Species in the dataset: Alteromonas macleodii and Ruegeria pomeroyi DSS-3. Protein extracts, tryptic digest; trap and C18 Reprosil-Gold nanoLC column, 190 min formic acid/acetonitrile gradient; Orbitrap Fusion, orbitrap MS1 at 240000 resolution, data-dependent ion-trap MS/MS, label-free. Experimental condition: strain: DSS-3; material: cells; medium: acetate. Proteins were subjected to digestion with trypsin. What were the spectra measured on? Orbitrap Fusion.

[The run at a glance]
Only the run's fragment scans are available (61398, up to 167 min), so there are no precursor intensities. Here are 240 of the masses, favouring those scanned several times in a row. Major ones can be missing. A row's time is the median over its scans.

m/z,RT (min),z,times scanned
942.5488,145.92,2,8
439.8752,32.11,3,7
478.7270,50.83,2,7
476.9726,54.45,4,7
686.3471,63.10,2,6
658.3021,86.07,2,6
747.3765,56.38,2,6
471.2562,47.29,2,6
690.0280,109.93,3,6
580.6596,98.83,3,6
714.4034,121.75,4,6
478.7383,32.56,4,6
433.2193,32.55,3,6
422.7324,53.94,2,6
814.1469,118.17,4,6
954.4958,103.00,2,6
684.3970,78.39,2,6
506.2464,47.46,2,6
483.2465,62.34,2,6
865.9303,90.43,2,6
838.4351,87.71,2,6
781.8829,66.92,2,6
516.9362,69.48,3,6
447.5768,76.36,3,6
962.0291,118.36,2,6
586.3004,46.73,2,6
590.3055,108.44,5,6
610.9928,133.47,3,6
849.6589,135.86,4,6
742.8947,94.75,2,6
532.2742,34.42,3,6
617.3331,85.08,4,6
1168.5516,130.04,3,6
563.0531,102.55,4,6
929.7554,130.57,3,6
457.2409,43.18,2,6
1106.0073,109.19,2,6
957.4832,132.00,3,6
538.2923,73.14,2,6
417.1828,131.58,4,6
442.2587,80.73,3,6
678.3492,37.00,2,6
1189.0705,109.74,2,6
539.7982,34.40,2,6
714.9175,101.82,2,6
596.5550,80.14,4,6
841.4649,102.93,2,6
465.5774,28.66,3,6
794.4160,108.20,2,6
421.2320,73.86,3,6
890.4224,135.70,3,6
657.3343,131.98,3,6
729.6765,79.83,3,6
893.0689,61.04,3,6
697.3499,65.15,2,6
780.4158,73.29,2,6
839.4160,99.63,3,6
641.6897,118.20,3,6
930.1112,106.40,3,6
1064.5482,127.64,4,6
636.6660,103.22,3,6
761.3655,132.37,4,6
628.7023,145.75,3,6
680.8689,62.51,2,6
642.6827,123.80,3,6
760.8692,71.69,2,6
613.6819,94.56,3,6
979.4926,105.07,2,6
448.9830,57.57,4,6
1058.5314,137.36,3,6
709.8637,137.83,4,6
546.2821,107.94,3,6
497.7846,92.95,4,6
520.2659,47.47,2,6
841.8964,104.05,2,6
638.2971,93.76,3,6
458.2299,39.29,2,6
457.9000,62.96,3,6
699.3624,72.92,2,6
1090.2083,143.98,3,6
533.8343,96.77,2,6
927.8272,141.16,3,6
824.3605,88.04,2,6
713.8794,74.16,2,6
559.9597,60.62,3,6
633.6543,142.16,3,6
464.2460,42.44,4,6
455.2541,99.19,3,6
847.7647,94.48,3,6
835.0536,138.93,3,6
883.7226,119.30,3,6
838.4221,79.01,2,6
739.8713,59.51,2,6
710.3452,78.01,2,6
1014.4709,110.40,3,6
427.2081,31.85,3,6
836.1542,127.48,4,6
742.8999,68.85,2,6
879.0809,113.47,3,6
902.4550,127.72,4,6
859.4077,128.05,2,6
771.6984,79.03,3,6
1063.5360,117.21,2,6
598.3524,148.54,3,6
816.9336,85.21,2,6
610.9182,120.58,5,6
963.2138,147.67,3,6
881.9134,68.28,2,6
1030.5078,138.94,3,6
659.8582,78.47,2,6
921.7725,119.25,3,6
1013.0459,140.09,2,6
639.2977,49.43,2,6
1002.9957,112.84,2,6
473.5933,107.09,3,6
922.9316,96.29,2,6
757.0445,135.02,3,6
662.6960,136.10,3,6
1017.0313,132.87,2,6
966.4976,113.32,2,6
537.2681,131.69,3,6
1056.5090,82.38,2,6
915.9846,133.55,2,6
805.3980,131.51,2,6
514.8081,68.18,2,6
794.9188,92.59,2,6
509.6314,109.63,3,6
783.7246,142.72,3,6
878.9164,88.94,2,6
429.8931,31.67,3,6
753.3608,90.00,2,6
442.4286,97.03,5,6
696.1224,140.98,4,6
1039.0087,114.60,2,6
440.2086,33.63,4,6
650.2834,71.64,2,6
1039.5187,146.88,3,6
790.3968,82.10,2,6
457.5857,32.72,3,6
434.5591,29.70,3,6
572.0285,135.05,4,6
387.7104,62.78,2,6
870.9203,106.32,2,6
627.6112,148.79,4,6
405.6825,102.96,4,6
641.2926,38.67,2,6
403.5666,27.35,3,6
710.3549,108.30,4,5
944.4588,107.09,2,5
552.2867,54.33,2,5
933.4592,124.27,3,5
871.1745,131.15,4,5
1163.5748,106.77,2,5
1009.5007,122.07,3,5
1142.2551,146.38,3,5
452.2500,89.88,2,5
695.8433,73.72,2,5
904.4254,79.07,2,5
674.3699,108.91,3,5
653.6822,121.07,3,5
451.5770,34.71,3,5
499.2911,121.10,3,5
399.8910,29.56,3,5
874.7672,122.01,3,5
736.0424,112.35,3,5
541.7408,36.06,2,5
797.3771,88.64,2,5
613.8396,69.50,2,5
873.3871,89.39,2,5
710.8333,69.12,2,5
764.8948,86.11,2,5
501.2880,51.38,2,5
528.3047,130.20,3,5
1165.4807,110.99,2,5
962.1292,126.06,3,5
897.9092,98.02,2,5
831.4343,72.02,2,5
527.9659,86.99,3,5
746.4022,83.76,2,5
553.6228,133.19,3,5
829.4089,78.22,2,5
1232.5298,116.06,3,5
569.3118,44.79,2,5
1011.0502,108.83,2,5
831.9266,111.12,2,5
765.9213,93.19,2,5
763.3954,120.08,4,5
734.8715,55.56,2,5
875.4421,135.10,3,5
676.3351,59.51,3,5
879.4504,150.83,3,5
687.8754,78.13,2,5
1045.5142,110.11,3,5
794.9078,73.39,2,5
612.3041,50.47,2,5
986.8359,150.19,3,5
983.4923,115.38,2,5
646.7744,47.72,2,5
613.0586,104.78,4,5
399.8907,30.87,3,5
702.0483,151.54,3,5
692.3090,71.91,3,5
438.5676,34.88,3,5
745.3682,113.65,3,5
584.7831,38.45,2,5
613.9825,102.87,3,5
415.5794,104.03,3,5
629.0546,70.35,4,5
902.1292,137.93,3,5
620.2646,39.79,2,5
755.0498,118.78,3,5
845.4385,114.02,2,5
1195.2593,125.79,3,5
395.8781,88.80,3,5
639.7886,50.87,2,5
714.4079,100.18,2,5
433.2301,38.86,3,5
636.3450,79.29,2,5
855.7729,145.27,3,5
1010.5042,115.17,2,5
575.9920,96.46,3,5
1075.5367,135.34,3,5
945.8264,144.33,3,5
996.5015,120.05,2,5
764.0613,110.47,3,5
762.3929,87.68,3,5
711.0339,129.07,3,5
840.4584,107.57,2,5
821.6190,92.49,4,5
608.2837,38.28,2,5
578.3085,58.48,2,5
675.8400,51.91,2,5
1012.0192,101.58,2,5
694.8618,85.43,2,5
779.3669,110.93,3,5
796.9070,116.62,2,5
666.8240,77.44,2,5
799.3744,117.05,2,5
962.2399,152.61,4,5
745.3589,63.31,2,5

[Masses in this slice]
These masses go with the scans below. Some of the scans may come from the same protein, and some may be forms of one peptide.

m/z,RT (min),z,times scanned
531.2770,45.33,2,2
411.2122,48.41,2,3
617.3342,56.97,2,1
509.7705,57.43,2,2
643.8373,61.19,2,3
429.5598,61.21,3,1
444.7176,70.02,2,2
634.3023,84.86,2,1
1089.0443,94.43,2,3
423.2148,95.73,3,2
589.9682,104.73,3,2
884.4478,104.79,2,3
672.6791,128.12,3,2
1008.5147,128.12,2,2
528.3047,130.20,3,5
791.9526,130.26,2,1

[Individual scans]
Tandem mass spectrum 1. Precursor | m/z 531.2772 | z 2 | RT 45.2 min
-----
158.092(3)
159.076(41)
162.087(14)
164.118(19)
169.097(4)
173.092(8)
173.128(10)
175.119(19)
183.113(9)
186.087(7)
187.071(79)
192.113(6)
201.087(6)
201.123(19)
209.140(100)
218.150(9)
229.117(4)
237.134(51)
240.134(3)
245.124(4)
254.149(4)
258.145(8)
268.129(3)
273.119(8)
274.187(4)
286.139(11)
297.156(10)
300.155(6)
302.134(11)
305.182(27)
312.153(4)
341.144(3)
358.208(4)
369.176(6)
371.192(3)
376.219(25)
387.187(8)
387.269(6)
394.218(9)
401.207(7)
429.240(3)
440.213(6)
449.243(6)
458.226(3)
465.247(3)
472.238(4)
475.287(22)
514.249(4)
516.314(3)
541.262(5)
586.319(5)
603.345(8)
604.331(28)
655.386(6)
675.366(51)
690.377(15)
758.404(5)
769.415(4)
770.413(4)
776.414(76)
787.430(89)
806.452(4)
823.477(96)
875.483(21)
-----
Call: GEVTAEVASAK - 99%
From: ATP synthase subunit delta (atpH, Q5LNN8)
Peak annotations:
218.150,y2 +AK
305.182,y3 +S
376.219,y4 +A
475.287,y5 +V
604.331,y6 +E
675.366,y7 +A
776.414,y8 +T
875.483,y9 +V
187.071,b2 +GE
286.139,b3 +V
387.187,b4 +T
458.226,b5 +A
201.123,y2-NH3
358.208,y4-H2O
586.319,y6-H2O
758.404,y8-H2O
429.240,y9-H2O++
268.129,b3-H2O
369.176,b4-H2O
440.213,b5-H2O
159.076,a2
258.145,a3
173.092,int TA
201.087,int AE
229.117,int EV
300.155,int AEV
302.134,int TAE
371.192,int AEVA
Further peaks fit a co-eluting peptide: SGQPSSELVR (2+, m/z 530.28): y1 175.119, b3 273.119, y2 274.187, y3 387.269, y4 516.314, y5 603.345, y6 690.377, y7 787.430

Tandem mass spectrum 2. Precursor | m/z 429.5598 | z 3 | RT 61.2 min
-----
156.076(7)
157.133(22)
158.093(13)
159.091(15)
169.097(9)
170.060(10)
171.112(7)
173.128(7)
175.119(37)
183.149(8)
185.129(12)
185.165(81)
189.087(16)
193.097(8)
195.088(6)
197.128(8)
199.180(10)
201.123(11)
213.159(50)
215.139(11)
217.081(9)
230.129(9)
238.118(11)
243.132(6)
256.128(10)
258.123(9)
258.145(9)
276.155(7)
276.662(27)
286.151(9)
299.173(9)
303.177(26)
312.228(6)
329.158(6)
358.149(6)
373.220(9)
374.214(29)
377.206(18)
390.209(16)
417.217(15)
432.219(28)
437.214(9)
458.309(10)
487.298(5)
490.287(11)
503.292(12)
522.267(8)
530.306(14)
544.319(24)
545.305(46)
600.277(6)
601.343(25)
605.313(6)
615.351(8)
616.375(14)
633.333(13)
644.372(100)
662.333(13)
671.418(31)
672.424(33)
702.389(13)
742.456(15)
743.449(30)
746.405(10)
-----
Call: SEPASISAGIAQR - 99%
From: ATP synthase subunit delta (atpH, Q5LNN8)
Peak annotations:
175.119,y1 +R
303.177,y2 +Q
374.214,y3 +A
487.298,y4 +I
544.319,y5 +G
615.351,y6 +A
702.389,y7 +S
217.081,b2 +SE
158.093,y1-NH3
286.151,y2-NH3
189.087,a2
Further peaks fit a co-eluting peptide: LAGGVAVIR (2+, m/z 428.27): b2 185.129, b4 299.173, y4 458.309, y7 671.418, y8 742.456

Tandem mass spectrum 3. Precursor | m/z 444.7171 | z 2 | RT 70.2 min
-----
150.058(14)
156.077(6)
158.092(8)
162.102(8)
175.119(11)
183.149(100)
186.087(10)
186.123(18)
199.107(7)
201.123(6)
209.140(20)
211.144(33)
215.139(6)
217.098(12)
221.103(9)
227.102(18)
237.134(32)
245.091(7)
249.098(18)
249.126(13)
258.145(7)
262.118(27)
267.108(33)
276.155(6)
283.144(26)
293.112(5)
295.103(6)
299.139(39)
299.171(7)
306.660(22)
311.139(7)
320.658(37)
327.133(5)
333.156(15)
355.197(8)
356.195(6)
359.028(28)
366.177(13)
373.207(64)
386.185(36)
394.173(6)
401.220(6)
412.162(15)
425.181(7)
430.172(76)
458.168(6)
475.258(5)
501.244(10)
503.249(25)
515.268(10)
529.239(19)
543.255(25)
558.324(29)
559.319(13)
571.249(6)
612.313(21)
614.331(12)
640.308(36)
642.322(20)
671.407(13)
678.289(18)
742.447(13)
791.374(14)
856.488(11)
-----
Call: no reliable match
Seems to contain ions of: YYFNAIGKPEK (3+, m/z 443.90): y2 276.155, b2 327.133, y3 373.207, y5 558.324, y6 671.407, y7 742.447, y8 856.488

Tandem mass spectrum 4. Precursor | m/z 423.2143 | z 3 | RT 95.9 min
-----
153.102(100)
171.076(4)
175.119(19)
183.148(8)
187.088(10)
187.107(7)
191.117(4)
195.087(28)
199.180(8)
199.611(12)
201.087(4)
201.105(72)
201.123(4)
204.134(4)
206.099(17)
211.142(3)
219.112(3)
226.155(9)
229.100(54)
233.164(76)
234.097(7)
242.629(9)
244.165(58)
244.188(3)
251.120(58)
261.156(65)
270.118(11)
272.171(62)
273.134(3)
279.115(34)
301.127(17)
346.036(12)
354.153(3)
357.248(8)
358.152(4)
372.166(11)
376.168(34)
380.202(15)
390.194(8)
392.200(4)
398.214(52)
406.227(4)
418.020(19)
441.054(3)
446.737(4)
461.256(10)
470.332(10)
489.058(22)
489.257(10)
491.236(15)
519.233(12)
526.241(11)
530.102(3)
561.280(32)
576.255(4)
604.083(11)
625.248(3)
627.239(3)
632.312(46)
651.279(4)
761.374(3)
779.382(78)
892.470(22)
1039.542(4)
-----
Call: PMFIFAYHGGK - 99%
From: Uncharacterized protein (SPO3350, Q5LN62)
Peak annotations:
204.134,y2 +GK
261.156,y3 +G
398.214,y4 +H
199.611,y4++
561.280,y5 +Y
632.312,y6 +A
779.382,y7 +F
390.194,y7++
892.470,y8 +I
446.737,y8++
1039.542,y9 +F
229.100,b2 +PM
376.168,b3 +F
489.257,b4 +I
187.107,y2-NH3
380.202,y4-H2O
358.152,b3-H2O
201.105,a2
461.256,a4
191.117,int FA-CO
195.087,int HG
219.112,int FA
251.120,int MF-CO
273.134,int YH-CO
279.115,int MF
301.127,int YH
372.166,int AYH
392.200,int MFI
519.233,int FAYH

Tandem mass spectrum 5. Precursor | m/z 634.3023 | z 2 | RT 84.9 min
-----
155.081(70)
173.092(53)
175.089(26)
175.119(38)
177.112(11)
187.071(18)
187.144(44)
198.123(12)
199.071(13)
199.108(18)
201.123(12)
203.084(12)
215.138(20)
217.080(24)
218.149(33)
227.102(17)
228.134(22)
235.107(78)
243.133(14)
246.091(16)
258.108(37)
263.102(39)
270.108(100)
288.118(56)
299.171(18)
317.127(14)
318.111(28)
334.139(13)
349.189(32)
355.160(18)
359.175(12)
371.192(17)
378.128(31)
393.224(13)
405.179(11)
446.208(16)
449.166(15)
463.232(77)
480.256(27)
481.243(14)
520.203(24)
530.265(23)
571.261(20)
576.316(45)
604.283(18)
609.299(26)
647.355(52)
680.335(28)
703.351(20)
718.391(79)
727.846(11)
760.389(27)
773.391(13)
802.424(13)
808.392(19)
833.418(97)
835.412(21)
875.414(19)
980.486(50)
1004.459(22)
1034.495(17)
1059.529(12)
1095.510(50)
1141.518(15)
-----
Call: ATDFDAAINMAK - 99%
From: Uncharacterized protein (SPO3350, Q5LN62)
Peak annotations:
218.149,y2 +AK
349.189,y3 +M
463.232,y4 +N
576.316,y5 +I
647.355,y6 +A
718.391,y7 +A
833.418,y8 +D
980.486,y9 +F
1095.510,y10 +D
173.092,b2 +AT
288.118,b3 +D
201.123,y2-NH3
446.208,y4-NH3
155.081,b2-H2O
270.108,b3-H2O
175.089,int MA-CO
187.071,int DA
199.071,int TD-H2O
203.084,int MA
217.080,int TD
228.134,int IN
235.107,int DF-CO
246.091,int NM
258.108,int DAA
263.102,int DF
299.171,int AIN
317.127,int NMA
334.139,int FDA
359.175,int INM
371.192,int DAAI
378.128,int DFD
405.179,int FDAA
449.166,int DFDA

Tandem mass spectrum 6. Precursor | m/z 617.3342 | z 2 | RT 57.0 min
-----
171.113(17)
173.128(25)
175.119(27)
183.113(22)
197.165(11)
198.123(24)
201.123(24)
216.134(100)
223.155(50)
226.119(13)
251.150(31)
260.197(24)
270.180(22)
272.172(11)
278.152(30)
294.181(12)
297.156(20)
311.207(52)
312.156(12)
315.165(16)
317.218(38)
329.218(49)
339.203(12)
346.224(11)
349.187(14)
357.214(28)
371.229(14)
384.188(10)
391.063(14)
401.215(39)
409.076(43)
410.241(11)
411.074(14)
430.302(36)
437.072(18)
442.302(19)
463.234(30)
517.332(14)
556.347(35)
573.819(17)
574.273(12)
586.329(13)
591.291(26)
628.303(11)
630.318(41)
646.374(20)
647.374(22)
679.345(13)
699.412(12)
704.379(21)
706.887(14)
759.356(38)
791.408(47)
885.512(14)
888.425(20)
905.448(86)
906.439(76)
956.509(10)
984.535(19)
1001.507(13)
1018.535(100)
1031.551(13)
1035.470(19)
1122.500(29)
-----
Call: SKLNSLQNAMK - 99%
From: ATP synthase subunit delta (atpH, Q5LNN8)
Peak annotations:
278.152,y2 +MK
349.187,y3 +A
463.234,y4 +N
591.291,y5 +Q
704.379,y6 +L
791.408,y7 +S
905.448,y8 +N
1018.535,y9 +L
573.819,y10++ +K
216.134,b2 +SK
329.218,b3 +L
956.509,b9
888.425,y8-NH3
1001.507,y9-NH3
198.123,b2-H2O
311.207,b3-H2O
297.156,int LNS-H2O
315.165,int LNS

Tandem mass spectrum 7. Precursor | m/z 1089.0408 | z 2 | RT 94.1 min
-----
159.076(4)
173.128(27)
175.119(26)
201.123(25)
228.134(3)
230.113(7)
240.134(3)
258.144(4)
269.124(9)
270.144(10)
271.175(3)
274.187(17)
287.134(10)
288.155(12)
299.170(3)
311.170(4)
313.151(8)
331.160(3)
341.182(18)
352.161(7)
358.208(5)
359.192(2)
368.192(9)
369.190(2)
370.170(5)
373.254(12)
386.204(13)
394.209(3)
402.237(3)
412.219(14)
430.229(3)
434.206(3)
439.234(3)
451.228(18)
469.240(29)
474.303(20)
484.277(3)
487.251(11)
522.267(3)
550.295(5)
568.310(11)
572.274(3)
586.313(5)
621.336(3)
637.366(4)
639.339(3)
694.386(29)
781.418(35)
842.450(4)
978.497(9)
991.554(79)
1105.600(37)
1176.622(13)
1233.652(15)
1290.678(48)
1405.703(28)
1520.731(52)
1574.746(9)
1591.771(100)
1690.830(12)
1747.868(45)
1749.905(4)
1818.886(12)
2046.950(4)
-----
Call: TVSAAGVADDGGANPLSGYTVVR - 99%
From: Uncharacterized protein (SPO3350, Q5LN62)
Peak annotations:
175.119,y1 +R
274.187,y2 +V
373.254,y3 +V
474.303,y4 +T
637.366,y5 +Y
694.386,y6 +G
781.418,y7 +S
991.554,y9 +PL
1105.600,y10 +N
1233.652,y12 +GA
1290.678,y13 +G
1405.703,y14 +D
1520.731,y15 +D
1591.771,y16 +A
1690.830,y17 +V
1747.868,y18 +G
1818.886,y19 +A
201.123,b2 +TV
288.155,b3 +S
359.192,b4 +A
430.229,b5 +A
487.251,b6 +G
586.313,b7 +V
1574.746,y16-NH3
270.144,b3-H2O
341.182,b4-H2O
412.219,b5-H2O
469.240,b6-H2O
568.310,b7-H2O
639.339,b8-H2O
173.128,a2
402.237,a5
159.076,int SA
228.134,int AGV
230.113,int SAA
240.134,int VSA-H2O
258.144,int VSA
287.134,int SAAG
299.170,int AAGV

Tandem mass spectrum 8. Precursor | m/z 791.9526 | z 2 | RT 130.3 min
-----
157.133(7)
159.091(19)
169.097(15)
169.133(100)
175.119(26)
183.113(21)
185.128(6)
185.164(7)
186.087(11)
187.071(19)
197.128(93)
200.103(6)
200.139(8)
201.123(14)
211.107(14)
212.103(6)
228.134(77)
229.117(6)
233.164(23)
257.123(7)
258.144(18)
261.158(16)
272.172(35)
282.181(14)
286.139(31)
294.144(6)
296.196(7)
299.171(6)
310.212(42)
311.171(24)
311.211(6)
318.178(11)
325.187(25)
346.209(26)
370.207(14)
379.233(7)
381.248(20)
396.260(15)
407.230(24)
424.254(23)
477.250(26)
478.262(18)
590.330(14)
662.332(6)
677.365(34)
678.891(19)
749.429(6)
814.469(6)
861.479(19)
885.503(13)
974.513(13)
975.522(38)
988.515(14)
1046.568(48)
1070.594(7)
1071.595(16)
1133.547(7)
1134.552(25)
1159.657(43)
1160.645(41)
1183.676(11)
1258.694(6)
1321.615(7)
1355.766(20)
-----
Call: LNPVLANALSLMAQK - 99%
From: ATP synthase subunit delta (atpH, Q5LNN8)
Peak annotations:
346.209,y3 +AQK
477.250,y4 +M
590.330,y5 +L
677.365,y6 +S
861.479,y8 +AL
975.522,y9 +N
1046.568,y10 +A
1159.657,y11 +L
1258.694,y12 +V
1355.766,y13 +P
228.134,b2 +LN
325.187,b3 +P
424.254,b4 +V
258.144,y2-NH3
211.107,b2-NH3
407.230,b4-NH3
200.139,a2
396.260,a4
257.123,int ANA
299.171,int LAN
310.212,int PVL
311.171,int NPV
370.207,int LANA
381.248,int PVLA

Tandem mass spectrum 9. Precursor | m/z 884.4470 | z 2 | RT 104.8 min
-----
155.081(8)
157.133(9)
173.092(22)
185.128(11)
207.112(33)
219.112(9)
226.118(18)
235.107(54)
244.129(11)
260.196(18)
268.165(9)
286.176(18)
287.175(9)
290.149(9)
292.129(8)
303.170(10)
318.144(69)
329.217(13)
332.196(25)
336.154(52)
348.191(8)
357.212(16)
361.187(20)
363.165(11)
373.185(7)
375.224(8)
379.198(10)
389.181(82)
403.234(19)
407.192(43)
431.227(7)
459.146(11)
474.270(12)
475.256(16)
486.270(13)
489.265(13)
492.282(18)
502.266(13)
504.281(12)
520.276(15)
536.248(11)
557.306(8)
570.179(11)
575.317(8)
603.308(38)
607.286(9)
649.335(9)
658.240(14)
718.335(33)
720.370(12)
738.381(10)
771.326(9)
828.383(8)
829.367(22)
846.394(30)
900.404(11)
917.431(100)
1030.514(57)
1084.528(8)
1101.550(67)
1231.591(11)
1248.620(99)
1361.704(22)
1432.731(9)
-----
Call: YATAIFAIAQDNNDLK - 99%
From: ATP synthase subunit delta (atpH, Q5LNN8)
Peak annotations:
260.196,y2 +LK
375.224,y3 +D
489.265,y4 +N
603.308,y5 +N
718.335,y6 +D
846.394,y7 +Q
917.431,y8 +A
1030.514,y9 +I
1101.550,y10 +A
1248.620,y11 +F
1361.704,y12 +I
1432.731,y13 +A
235.107,b2 +YA
336.154,b3 +T
407.192,b4 +A
520.276,b5 +I
738.381,b7 +FA
357.212,y3-H2O
828.383,y7-H2O
829.367,y7-NH3
900.404,y8-NH3
1084.528,y10-NH3
1231.591,y11-NH3
318.144,b3-H2O
389.181,b4-H2O
502.266,b5-H2O
649.335,b6-H2O
720.370,b7-H2O
207.112,a2
379.198,a4
492.282,a5
155.081,int AT-H2O
157.133,int AI-CO
173.092,int AT
185.128,int AI
219.112,int FA
226.118,int ATA-H2O
244.129,int ATA
268.165,int TAI-H2O
286.176,int TAI
332.196,int AIF
403.234,int AIFA
459.146,int DNND

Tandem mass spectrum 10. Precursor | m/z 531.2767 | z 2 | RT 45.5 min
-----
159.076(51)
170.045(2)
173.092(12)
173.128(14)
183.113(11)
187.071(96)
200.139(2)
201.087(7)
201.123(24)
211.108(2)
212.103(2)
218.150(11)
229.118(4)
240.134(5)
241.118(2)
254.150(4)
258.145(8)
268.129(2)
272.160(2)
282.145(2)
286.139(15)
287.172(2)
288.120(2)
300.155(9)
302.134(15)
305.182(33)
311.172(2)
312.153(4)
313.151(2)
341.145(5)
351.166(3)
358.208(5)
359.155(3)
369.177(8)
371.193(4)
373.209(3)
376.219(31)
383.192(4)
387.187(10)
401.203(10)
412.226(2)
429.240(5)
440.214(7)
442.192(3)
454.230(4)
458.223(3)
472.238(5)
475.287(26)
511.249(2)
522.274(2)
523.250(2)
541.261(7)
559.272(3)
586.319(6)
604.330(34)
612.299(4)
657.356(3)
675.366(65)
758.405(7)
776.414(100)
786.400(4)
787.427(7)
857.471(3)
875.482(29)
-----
Same precursor as scan 1 and at about the same time. Shared peaks include that scan's y2, y3, y4, y5, y6, y7, y8 and y9.
Call: GEVTAEVASAK - 99%
From: ATP synthase subunit delta (atpH, Q5LNN8)
Peak annotations:
218.150,y2 +AK
305.182,y3 +S
376.219,y4 +A
475.287,y5 +V
604.330,y6 +E
675.366,y7 +A
776.414,y8 +T
875.482,y9 +V
187.071,b2 +GE
286.139,b3 +V
387.187,b4 +T
458.223,b5 +A
200.139,y2-H2O
201.123,y2-NH3
287.172,y3-H2O
358.208,y4-H2O
586.319,y6-H2O
657.356,y7-H2O
758.405,y8-H2O
857.471,y9-H2O
429.240,y9-H2O++
268.129,b3-H2O
369.177,b4-H2O
440.214,b5-H2O
159.076,a2
258.145,a3
522.274,precursor-H2O++
173.092,int TA
201.087,int AE
211.108,int EV-H2O
229.118,int EV
254.150,int VTA-H2O
272.160,int VTA
282.145,int AEV-H2O
300.155,int AEV
302.134,int TAE
371.193,int AEVA
401.203,int EVTA

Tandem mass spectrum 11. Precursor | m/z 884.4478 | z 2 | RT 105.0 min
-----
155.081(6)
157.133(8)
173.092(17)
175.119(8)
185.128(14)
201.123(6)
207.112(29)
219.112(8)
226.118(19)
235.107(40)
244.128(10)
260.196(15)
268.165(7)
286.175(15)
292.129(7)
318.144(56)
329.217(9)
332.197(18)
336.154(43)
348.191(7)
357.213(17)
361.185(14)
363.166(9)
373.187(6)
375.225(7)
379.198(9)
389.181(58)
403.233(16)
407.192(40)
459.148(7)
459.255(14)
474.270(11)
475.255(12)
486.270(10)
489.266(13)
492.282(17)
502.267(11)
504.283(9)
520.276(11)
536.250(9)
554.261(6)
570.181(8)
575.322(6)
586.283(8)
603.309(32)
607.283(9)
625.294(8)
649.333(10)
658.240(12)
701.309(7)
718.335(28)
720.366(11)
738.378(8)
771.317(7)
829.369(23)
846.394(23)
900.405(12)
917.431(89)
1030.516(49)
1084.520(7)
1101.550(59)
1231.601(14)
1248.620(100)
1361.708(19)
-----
Same precursor as scan 9 and at about the same time. The peaks in common include scan 9's y5, y6, y7, y8, y9, y10, y11 and y12.
Call: YATAIFAIAQDNNDLK - 99%
From: ATP synthase subunit delta (atpH, Q5LNN8)
Peak annotations:
260.196,y2 +LK
375.225,y3 +D
489.266,y4 +N
603.309,y5 +N
718.335,y6 +D
846.394,y7 +Q
917.431,y8 +A
1030.516,y9 +I
1101.550,y10 +A
1248.620,y11 +F
1361.708,y12 +I
235.107,b2 +YA
336.154,b3 +T
407.192,b4 +A
520.276,b5 +I
738.378,b7 +FA
357.213,y3-H2O
586.283,y5-NH3
701.309,y6-NH3
829.369,y7-NH3
900.405,y8-NH3
1084.520,y10-NH3
1231.601,y11-NH3
318.144,b3-H2O
389.181,b4-H2O
502.267,b5-H2O
649.333,b6-H2O
720.366,b7-H2O
207.112,a2
379.198,a4
492.282,a5
155.081,int AT-H2O
157.133,int AI-CO
173.092,int AT
185.128,int AI
219.112,int FA
226.118,int ATA-H2O
244.128,int ATA
268.165,int TAI-H2O
286.175,int TAI
332.197,int AIF
403.233,int AIFA
459.148,int DNND

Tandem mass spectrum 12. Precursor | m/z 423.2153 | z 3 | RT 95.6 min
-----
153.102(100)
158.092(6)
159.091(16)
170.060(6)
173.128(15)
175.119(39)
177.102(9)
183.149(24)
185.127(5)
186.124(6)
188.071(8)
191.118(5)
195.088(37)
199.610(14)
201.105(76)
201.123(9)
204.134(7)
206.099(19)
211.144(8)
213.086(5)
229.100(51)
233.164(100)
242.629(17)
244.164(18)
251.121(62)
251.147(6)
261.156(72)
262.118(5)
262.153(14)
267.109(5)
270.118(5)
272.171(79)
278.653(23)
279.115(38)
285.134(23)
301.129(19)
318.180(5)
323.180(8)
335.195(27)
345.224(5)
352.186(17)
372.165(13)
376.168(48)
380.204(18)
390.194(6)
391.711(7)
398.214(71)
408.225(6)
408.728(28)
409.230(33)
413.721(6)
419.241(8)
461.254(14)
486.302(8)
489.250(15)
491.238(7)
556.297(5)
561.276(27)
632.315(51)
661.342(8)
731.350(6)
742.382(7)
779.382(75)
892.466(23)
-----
Same precursor as scan 4 and at about the same time. Recurring here: that scan's y3, y4, y4++, y5, y6, y7, y7++ and y8.
Call: PMFIFAYHGGK - 99%
From: Uncharacterized protein (SPO3350, Q5LN62)
Peak annotations:
204.134,y2 +GK
261.156,y3 +G
398.214,y4 +H
199.610,y4++
561.276,y5 +Y
632.315,y6 +A
779.382,y7 +F
390.194,y7++
892.466,y8 +I
229.100,b2 +PM
376.168,b3 +F
489.250,b4 +I
186.124,y2-H2O
380.204,y4-H2O
201.105,a2
461.254,a4
372.165,int AYH
408.225,int FIF

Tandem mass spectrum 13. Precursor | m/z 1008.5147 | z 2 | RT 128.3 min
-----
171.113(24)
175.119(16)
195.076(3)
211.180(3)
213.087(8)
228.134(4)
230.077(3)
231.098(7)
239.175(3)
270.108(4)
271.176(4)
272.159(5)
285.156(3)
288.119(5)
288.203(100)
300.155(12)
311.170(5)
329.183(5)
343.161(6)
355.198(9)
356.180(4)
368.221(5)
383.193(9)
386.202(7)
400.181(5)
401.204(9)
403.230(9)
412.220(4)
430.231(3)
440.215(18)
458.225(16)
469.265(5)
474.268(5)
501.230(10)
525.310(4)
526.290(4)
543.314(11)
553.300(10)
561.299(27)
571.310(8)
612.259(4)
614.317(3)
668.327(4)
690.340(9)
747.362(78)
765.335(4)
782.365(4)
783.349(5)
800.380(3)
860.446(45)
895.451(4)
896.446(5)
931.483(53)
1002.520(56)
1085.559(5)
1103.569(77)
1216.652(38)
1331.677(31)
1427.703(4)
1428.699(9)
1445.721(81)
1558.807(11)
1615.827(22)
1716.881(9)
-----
Call: GLETGINDLTAALGESADLR - 99%
From: ATP synthase subunit delta (atpH, Q5LNN8)
Peak annotations:
175.119,y1 +R
288.203,y2 +L
403.230,y3 +D
474.268,y4 +A
561.299,y5 +S
690.340,y6 +E
747.362,y7 +G
860.446,y8 +L
931.483,y9 +A
1002.520,y10 +A
1103.569,y11 +T
1216.652,y12 +L
1331.677,y13 +D
1445.721,y14 +N
1558.807,y15 +I
1615.827,y16 +G
1716.881,y17 +T
171.113,b2 +GL
300.155,b3 +E
401.204,b4 +T
458.225,b5 +G
571.310,b6 +I
800.380,b8 +ND
271.176,y2-NH3
386.202,y3-NH3
1427.703,y14-H2O
1428.699,y14-NH3
383.193,b4-H2O
440.215,b5-H2O
553.300,b6-H2O
668.327,b7-NH3
782.365,b8-H2O
783.349,b8-NH3
895.451,b9-H2O
272.159,a3
430.231,a5
543.314,a6
213.087,int ET-H2O
228.134,int IN
230.077,int ND
231.098,int ET
270.108,int ETG-H2O
285.156,int GIN
288.119,int ETG
343.161,int IND
400.181,int GIND

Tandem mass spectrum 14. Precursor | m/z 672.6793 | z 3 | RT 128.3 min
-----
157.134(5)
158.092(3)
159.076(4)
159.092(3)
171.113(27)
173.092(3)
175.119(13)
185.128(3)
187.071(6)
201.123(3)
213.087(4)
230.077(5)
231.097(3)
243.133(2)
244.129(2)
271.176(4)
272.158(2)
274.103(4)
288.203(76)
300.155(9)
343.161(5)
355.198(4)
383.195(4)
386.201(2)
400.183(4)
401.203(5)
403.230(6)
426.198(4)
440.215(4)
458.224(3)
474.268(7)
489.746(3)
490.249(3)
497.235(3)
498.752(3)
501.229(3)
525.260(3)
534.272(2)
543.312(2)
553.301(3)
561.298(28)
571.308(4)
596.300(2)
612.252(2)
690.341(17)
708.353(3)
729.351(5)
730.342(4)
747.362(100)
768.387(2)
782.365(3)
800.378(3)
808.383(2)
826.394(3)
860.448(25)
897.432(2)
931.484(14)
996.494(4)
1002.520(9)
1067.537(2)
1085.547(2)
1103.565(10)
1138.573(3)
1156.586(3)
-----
The same neutral mass as scan 13, at another charge and at about the same time. Recurring here: that scan's y4, y5, y6, y7, y8, y9, y10 and y11.
Call: GLETGINDLTAALGESADLR - 99%
From: ATP synthase subunit delta (atpH, Q5LNN8)
Peak annotations:
175.119,y1 +R
288.203,y2 +L
403.230,y3 +D
474.268,y4 +A
561.298,y5 +S
690.341,y6 +E
747.362,y7 +G
860.448,y8 +L
931.484,y9 +A
1002.520,y10 +A
1103.565,y11 +T
171.113,b2 +GL
300.155,b3 +E
401.203,b4 +T
458.224,b5 +G
571.308,b6 +I
800.378,b8 +ND
1085.547,b11 +LTA
1156.586,b12 +A
158.092,y1-NH3
271.176,y2-NH3
386.201,y3-NH3
729.351,y7-H2O
730.342,y7-NH3
383.195,b4-H2O
440.215,b5-H2O
553.301,b6-H2O
782.365,b8-H2O
996.494,b10-H2O
1067.537,b11-H2O
1138.573,b12-H2O
272.158,a3
543.312,a6
157.134,int AL-CO
159.076,int TG
173.092,int TA
185.128,int AL
187.071,int GE
213.087,int ET-H2O
230.077,int ND
231.097,int ET
243.133,int LE
244.129,int TAA
274.103,int GES
343.161,int IND
400.183,int GIND

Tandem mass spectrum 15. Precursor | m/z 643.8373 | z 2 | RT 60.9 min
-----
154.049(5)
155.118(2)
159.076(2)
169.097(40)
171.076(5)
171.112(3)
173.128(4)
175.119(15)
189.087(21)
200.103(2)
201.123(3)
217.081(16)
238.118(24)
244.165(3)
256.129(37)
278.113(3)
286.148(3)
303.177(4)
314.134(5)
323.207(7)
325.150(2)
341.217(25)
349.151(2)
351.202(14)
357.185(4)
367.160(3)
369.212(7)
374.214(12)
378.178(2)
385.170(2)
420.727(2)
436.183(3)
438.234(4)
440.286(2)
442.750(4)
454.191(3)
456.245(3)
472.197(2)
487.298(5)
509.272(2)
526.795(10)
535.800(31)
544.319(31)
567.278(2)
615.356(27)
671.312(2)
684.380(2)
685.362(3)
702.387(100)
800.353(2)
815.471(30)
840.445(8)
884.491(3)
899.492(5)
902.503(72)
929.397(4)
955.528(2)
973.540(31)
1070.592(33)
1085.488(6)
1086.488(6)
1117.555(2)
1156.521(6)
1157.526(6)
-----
The same neutral mass as scan 2, at another charge and at about the same time. Recurring here: that scan's b2, y1, y2, y3, y4, y5, y6 and y7.
Call: SEPASISAGIAQR - 99%
From: ATP synthase subunit delta (atpH, Q5LNN8)
Peak annotations:
175.119,y1 +R
303.177,y2 +Q
374.214,y3 +A
487.298,y4 +I
544.319,y5 +G
615.356,y6 +A
702.387,y7 +S
815.471,y8 +I
902.503,y9 +S
973.540,y10 +A
1070.592,y11 +P
535.800,y11++
217.081,b2 +SE
314.134,b3 +P
385.170,b4 +A
286.148,y2-NH3
357.185,y3-NH3
684.380,y7-H2O
685.362,y7-NH3
884.491,y9-H2O
442.750,y9-H2O++
955.528,y10-H2O
526.795,y11-H2O++
367.160,b4-H2O
454.191,b5-H2O
567.278,b6-H2O
189.087,a2
159.076,int AS
169.097,int PA
173.128,int SI-CO
200.103,int AQ
201.123,int SI
238.118,int PAS-H2O
256.129,int PAS
369.212,int PASI
456.245,int PASIS
Further peaks fit a co-eluting peptide: AVYNPTSDVPPK (2+, m/z 644.33): b2 171.112, y2 244.165, y3 341.217, y4 440.286, y8 840.445, y10 1117.555

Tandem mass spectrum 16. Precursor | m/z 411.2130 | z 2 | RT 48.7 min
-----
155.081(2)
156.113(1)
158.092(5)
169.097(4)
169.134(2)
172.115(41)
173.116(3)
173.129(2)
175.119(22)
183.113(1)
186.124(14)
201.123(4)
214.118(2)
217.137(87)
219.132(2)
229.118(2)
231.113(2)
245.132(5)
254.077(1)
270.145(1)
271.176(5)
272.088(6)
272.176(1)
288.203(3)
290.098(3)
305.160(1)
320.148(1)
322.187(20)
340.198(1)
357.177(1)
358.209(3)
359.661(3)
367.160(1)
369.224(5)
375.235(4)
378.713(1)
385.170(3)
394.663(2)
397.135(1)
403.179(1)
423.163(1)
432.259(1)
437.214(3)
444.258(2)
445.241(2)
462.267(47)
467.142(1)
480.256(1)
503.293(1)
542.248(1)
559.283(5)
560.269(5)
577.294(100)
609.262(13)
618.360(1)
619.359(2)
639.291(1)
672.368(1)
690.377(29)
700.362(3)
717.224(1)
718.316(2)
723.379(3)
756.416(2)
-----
Call: MIDSSIR - 99%
From: ATP synthase subunit delta (atpH, Q5LNN8)
Peak annotations:
175.119,y1 +R
288.203,y2 +I
375.235,y3 +S
462.267,y4 +S
577.294,y5 +D
690.377,y6 +I
245.132,b2 +MI
158.092,y1-NH3
271.176,y2-NH3
358.209,y3-NH3
444.258,y4-H2O
445.241,y4-NH3
559.283,y5-H2O
560.269,y5-NH3
672.368,y6-H2O
217.137,a2
173.129,int SI-CO
183.113,int SI-H2O
201.123,int SI
229.118,int ID
272.088,int DSS-H2O
290.098,int DSS
403.179,int IDSS

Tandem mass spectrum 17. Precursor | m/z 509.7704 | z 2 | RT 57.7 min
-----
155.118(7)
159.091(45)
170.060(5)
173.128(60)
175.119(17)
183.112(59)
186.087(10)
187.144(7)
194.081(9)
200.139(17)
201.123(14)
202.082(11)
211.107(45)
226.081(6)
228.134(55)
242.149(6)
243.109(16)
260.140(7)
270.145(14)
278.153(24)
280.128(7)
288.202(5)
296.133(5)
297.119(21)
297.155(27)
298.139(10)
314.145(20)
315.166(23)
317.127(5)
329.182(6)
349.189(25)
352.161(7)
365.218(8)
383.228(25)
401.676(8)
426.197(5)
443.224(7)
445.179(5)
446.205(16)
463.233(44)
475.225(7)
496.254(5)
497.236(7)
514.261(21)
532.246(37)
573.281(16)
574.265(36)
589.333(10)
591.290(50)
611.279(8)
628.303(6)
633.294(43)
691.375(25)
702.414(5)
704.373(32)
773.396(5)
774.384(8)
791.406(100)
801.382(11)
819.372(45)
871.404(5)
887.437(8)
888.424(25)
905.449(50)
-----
Compared with scan 6, this peptide measures about 215.13 Da lighter. Recurring here: that scan's y2, y3, y4, y5, y6, y7 and y8.
Call: LNSLQNAMK - 99%
From: ATP synthase subunit delta (atpH, Q5LNN8)
Peak annotations:
278.153,y2 +MK
349.189,y3 +A
463.233,y4 +N
591.290,y5 +Q
704.373,y6 +L
791.406,y7 +S
905.449,y8 +N
228.134,b2 +LN
315.166,b3 +S
260.140,y2-H2O
446.205,y4-NH3
574.265,y5-NH3
773.396,y7-H2O
774.384,y7-NH3
887.437,y8-H2O
888.424,y8-NH3
211.107,b2-NH3
297.155,b3-H2O
298.139,b3-NH3
200.139,a2
186.087,int NA
202.082,int NS
242.149,int LQ
243.109,int QN
314.145,int QNA
317.127,int NAM
329.182,int SLQ
443.224,int NSLQ
Further peaks fit a co-eluting peptide: SIWTGGQDR (2+, m/z 510.25): y1 175.119, b2 201.123, y4 475.225, y5 532.246, y6 633.294, y7 819.372

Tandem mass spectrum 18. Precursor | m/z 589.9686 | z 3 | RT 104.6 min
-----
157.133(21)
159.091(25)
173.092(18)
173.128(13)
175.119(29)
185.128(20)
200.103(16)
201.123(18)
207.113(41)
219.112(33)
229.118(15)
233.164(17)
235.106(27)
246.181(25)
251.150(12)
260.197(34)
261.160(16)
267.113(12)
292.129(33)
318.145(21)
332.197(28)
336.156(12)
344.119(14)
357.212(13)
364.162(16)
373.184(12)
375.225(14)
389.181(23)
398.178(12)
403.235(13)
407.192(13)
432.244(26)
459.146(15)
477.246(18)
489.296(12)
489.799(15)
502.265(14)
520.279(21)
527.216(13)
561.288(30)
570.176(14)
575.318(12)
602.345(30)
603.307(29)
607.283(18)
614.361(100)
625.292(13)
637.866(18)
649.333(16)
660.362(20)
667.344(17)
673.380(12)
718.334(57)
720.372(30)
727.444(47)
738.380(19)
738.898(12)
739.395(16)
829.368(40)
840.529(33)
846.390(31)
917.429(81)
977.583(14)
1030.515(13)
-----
The same neutral mass as scan 11, in a different charge state and at about the same time. Shared peaks include that scan's b7, y2, y3, y5, y6, y7, y8 and y9.
Call: YATAIFAIAQDNNDLK - 99%
From: ATP synthase subunit delta (atpH, Q5LNN8)
Peak annotations:
260.197,y2 +LK
375.225,y3 +D
603.307,y5 +NN
718.334,y6 +D
846.390,y7 +Q
917.429,y8 +A
1030.515,y9 +I
235.106,b2 +YA
336.156,b3 +T
407.192,b4 +A
520.279,b5 +I
667.344,b6 +F
738.380,b7 +A
357.212,y3-H2O
829.368,y7-NH3
318.145,b3-H2O
389.181,b4-H2O
502.265,b5-H2O
649.333,b6-H2O
720.372,b7-H2O
207.113,a2
332.197,int AIF
344.119,int DNN
403.235,int AIFA
459.146,int DNND

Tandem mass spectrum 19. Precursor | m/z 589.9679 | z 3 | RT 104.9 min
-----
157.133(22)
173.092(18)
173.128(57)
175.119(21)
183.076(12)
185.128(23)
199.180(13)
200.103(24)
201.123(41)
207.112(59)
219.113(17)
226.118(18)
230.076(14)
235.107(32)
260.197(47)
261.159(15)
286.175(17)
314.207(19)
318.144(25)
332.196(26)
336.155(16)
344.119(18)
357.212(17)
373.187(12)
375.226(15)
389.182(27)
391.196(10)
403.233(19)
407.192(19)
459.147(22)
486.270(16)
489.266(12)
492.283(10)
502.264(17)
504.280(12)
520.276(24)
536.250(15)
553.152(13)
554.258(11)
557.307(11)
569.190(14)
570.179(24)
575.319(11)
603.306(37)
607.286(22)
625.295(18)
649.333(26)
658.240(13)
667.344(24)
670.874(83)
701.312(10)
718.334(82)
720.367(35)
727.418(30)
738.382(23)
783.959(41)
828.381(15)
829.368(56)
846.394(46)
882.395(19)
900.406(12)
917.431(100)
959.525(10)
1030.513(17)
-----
The same neutral mass as scan 11, in a different charge state and at about the same time. Recurring here: that scan's y2, y3, y4, y5, y6, y7, y8 and y9.
Call: YATAIFAIAQDNNDLK - 99%
From: ATP synthase subunit delta (atpH, Q5LNN8)
Peak annotations:
260.197,y2 +LK
375.226,y3 +D
489.266,y4 +N
603.306,y5 +N
718.334,y6 +D
846.394,y7 +Q
917.431,y8 +A
1030.513,y9 +I
235.107,b2 +YA
336.155,b3 +T
407.192,b4 +A
520.276,b5 +I
667.344,b6 +F
738.382,b7 +A
357.212,y3-H2O
701.312,y6-NH3
828.381,y7-H2O
829.368,y7-NH3
900.406,y8-NH3
318.144,b3-H2O
389.182,b4-H2O
502.264,b5-H2O
649.333,b6-H2O
720.367,b7-H2O
207.112,a2
492.283,a5
157.133,int AI-CO
173.092,int AT
185.128,int AI
200.103,int AQ
219.113,int FA
230.076,int DN
261.159,int IF
286.175,int TAI
332.196,int AIF
344.119,int DNN
403.233,int AIFA
459.147,int DNND

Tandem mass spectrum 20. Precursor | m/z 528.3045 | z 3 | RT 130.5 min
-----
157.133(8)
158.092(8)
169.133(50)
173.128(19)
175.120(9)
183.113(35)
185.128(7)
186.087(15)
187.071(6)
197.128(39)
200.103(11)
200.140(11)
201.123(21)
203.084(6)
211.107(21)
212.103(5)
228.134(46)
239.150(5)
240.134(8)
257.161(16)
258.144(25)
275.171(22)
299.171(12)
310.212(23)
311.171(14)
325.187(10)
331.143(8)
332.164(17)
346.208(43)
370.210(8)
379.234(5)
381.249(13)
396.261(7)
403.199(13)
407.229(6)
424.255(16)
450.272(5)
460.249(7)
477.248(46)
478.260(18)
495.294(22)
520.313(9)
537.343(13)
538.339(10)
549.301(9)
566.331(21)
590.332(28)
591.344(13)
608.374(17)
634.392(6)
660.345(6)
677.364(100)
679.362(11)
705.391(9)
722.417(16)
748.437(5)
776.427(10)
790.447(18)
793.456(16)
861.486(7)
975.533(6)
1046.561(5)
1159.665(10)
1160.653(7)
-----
The same neutral mass as scan 8, at another charge and at about the same time. Shared peaks include scan 8's b4, y3, y4, y5, y6, y8, y9 and y10.
Call: LNPVLANALSLMAQK - 99%
From: ATP synthase subunit delta (atpH, Q5LNN8)
Peak annotations:
275.171,y2 +QK
346.208,y3 +A
477.248,y4 +M
590.332,y5 +L
677.364,y6 +S
790.447,y7 +L
861.486,y8 +A
975.533,y9 +N
1046.561,y10 +A
228.134,b2 +LN
325.187,b3 +P
424.255,b4 +V
537.343,b5 +L
608.374,b6 +A
722.417,b7 +N
793.456,b8 +A
257.161,y2-H2O
258.144,y2-NH3
211.107,b2-NH3
407.229,b4-NH3
520.313,b5-NH3
591.344,b6-NH3
705.391,b7-NH3
776.427,b8-NH3
200.140,a2
396.261,a4
157.133,int LA-CO
158.092,int AN-CO
169.133,int PV-CO
173.128,int LS-CO
183.113,int LS-H2O
185.128,int LA
186.087,int AN
197.128,int PV
200.103,int AQ
201.123,int LS
203.084,int MA
212.103,int NP
299.171,int LAN
310.212,int PVL
311.171,int NPV
331.143,int MAQ
332.164,int SLM
370.210,int LANA
381.249,int PVLA
403.199,int SLMA
495.294,int PVLAN
566.331,int PVLANA

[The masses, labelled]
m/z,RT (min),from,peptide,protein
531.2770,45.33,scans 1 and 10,GEVTAEVASAK,atpH
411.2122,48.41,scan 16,MIDSSIR,atpH
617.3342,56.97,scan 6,SKLNSLQNAMK,atpH
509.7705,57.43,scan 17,LNSLQNAMK,atpH
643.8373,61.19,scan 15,SEPASISAGIAQR,atpH
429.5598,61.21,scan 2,SEPASISAGIAQR,atpH
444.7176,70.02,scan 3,unknown,-
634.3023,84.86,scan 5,ATDFDAAINMAK,Uncharacterized protein (Q5LN62)
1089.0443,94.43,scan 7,TVSAAGVADDGGANPLSGYTVVR,Uncharacterized protein (Q5LN62)
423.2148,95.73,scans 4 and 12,PMFIFAYHGGK,Uncharacterized protein (Q5LN62)
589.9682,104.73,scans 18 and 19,YATAIFAIAQDNNDLK,atpH
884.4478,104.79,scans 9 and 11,YATAIFAIAQDNNDLK,atpH
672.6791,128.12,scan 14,GLETGINDLTAALGESADLR,atpH
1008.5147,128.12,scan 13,GLETGINDLTAALGESADLR,atpH
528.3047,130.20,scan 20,LNPVLANALSLMAQK,atpH
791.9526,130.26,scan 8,LNPVLANALSLMAQK,atpH

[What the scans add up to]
- Scans 1, 2, 6, 8, 9, 10, 11, 13, 14, 15, 16, 17, 18, 19 and 20: 8 peptides of ATP synthase subunit delta (atpH, Q5LNN8). These scans cover residues 2-50, 76-90, 112-122 and 166-183 of its 186 residues.
- Scans 4, 5, 7 and 12: 3 peptides of Uncharacterized protein (SPO3350, Q5LN62). These scans cover residues 2-12 and 50-84 of its 104 residues.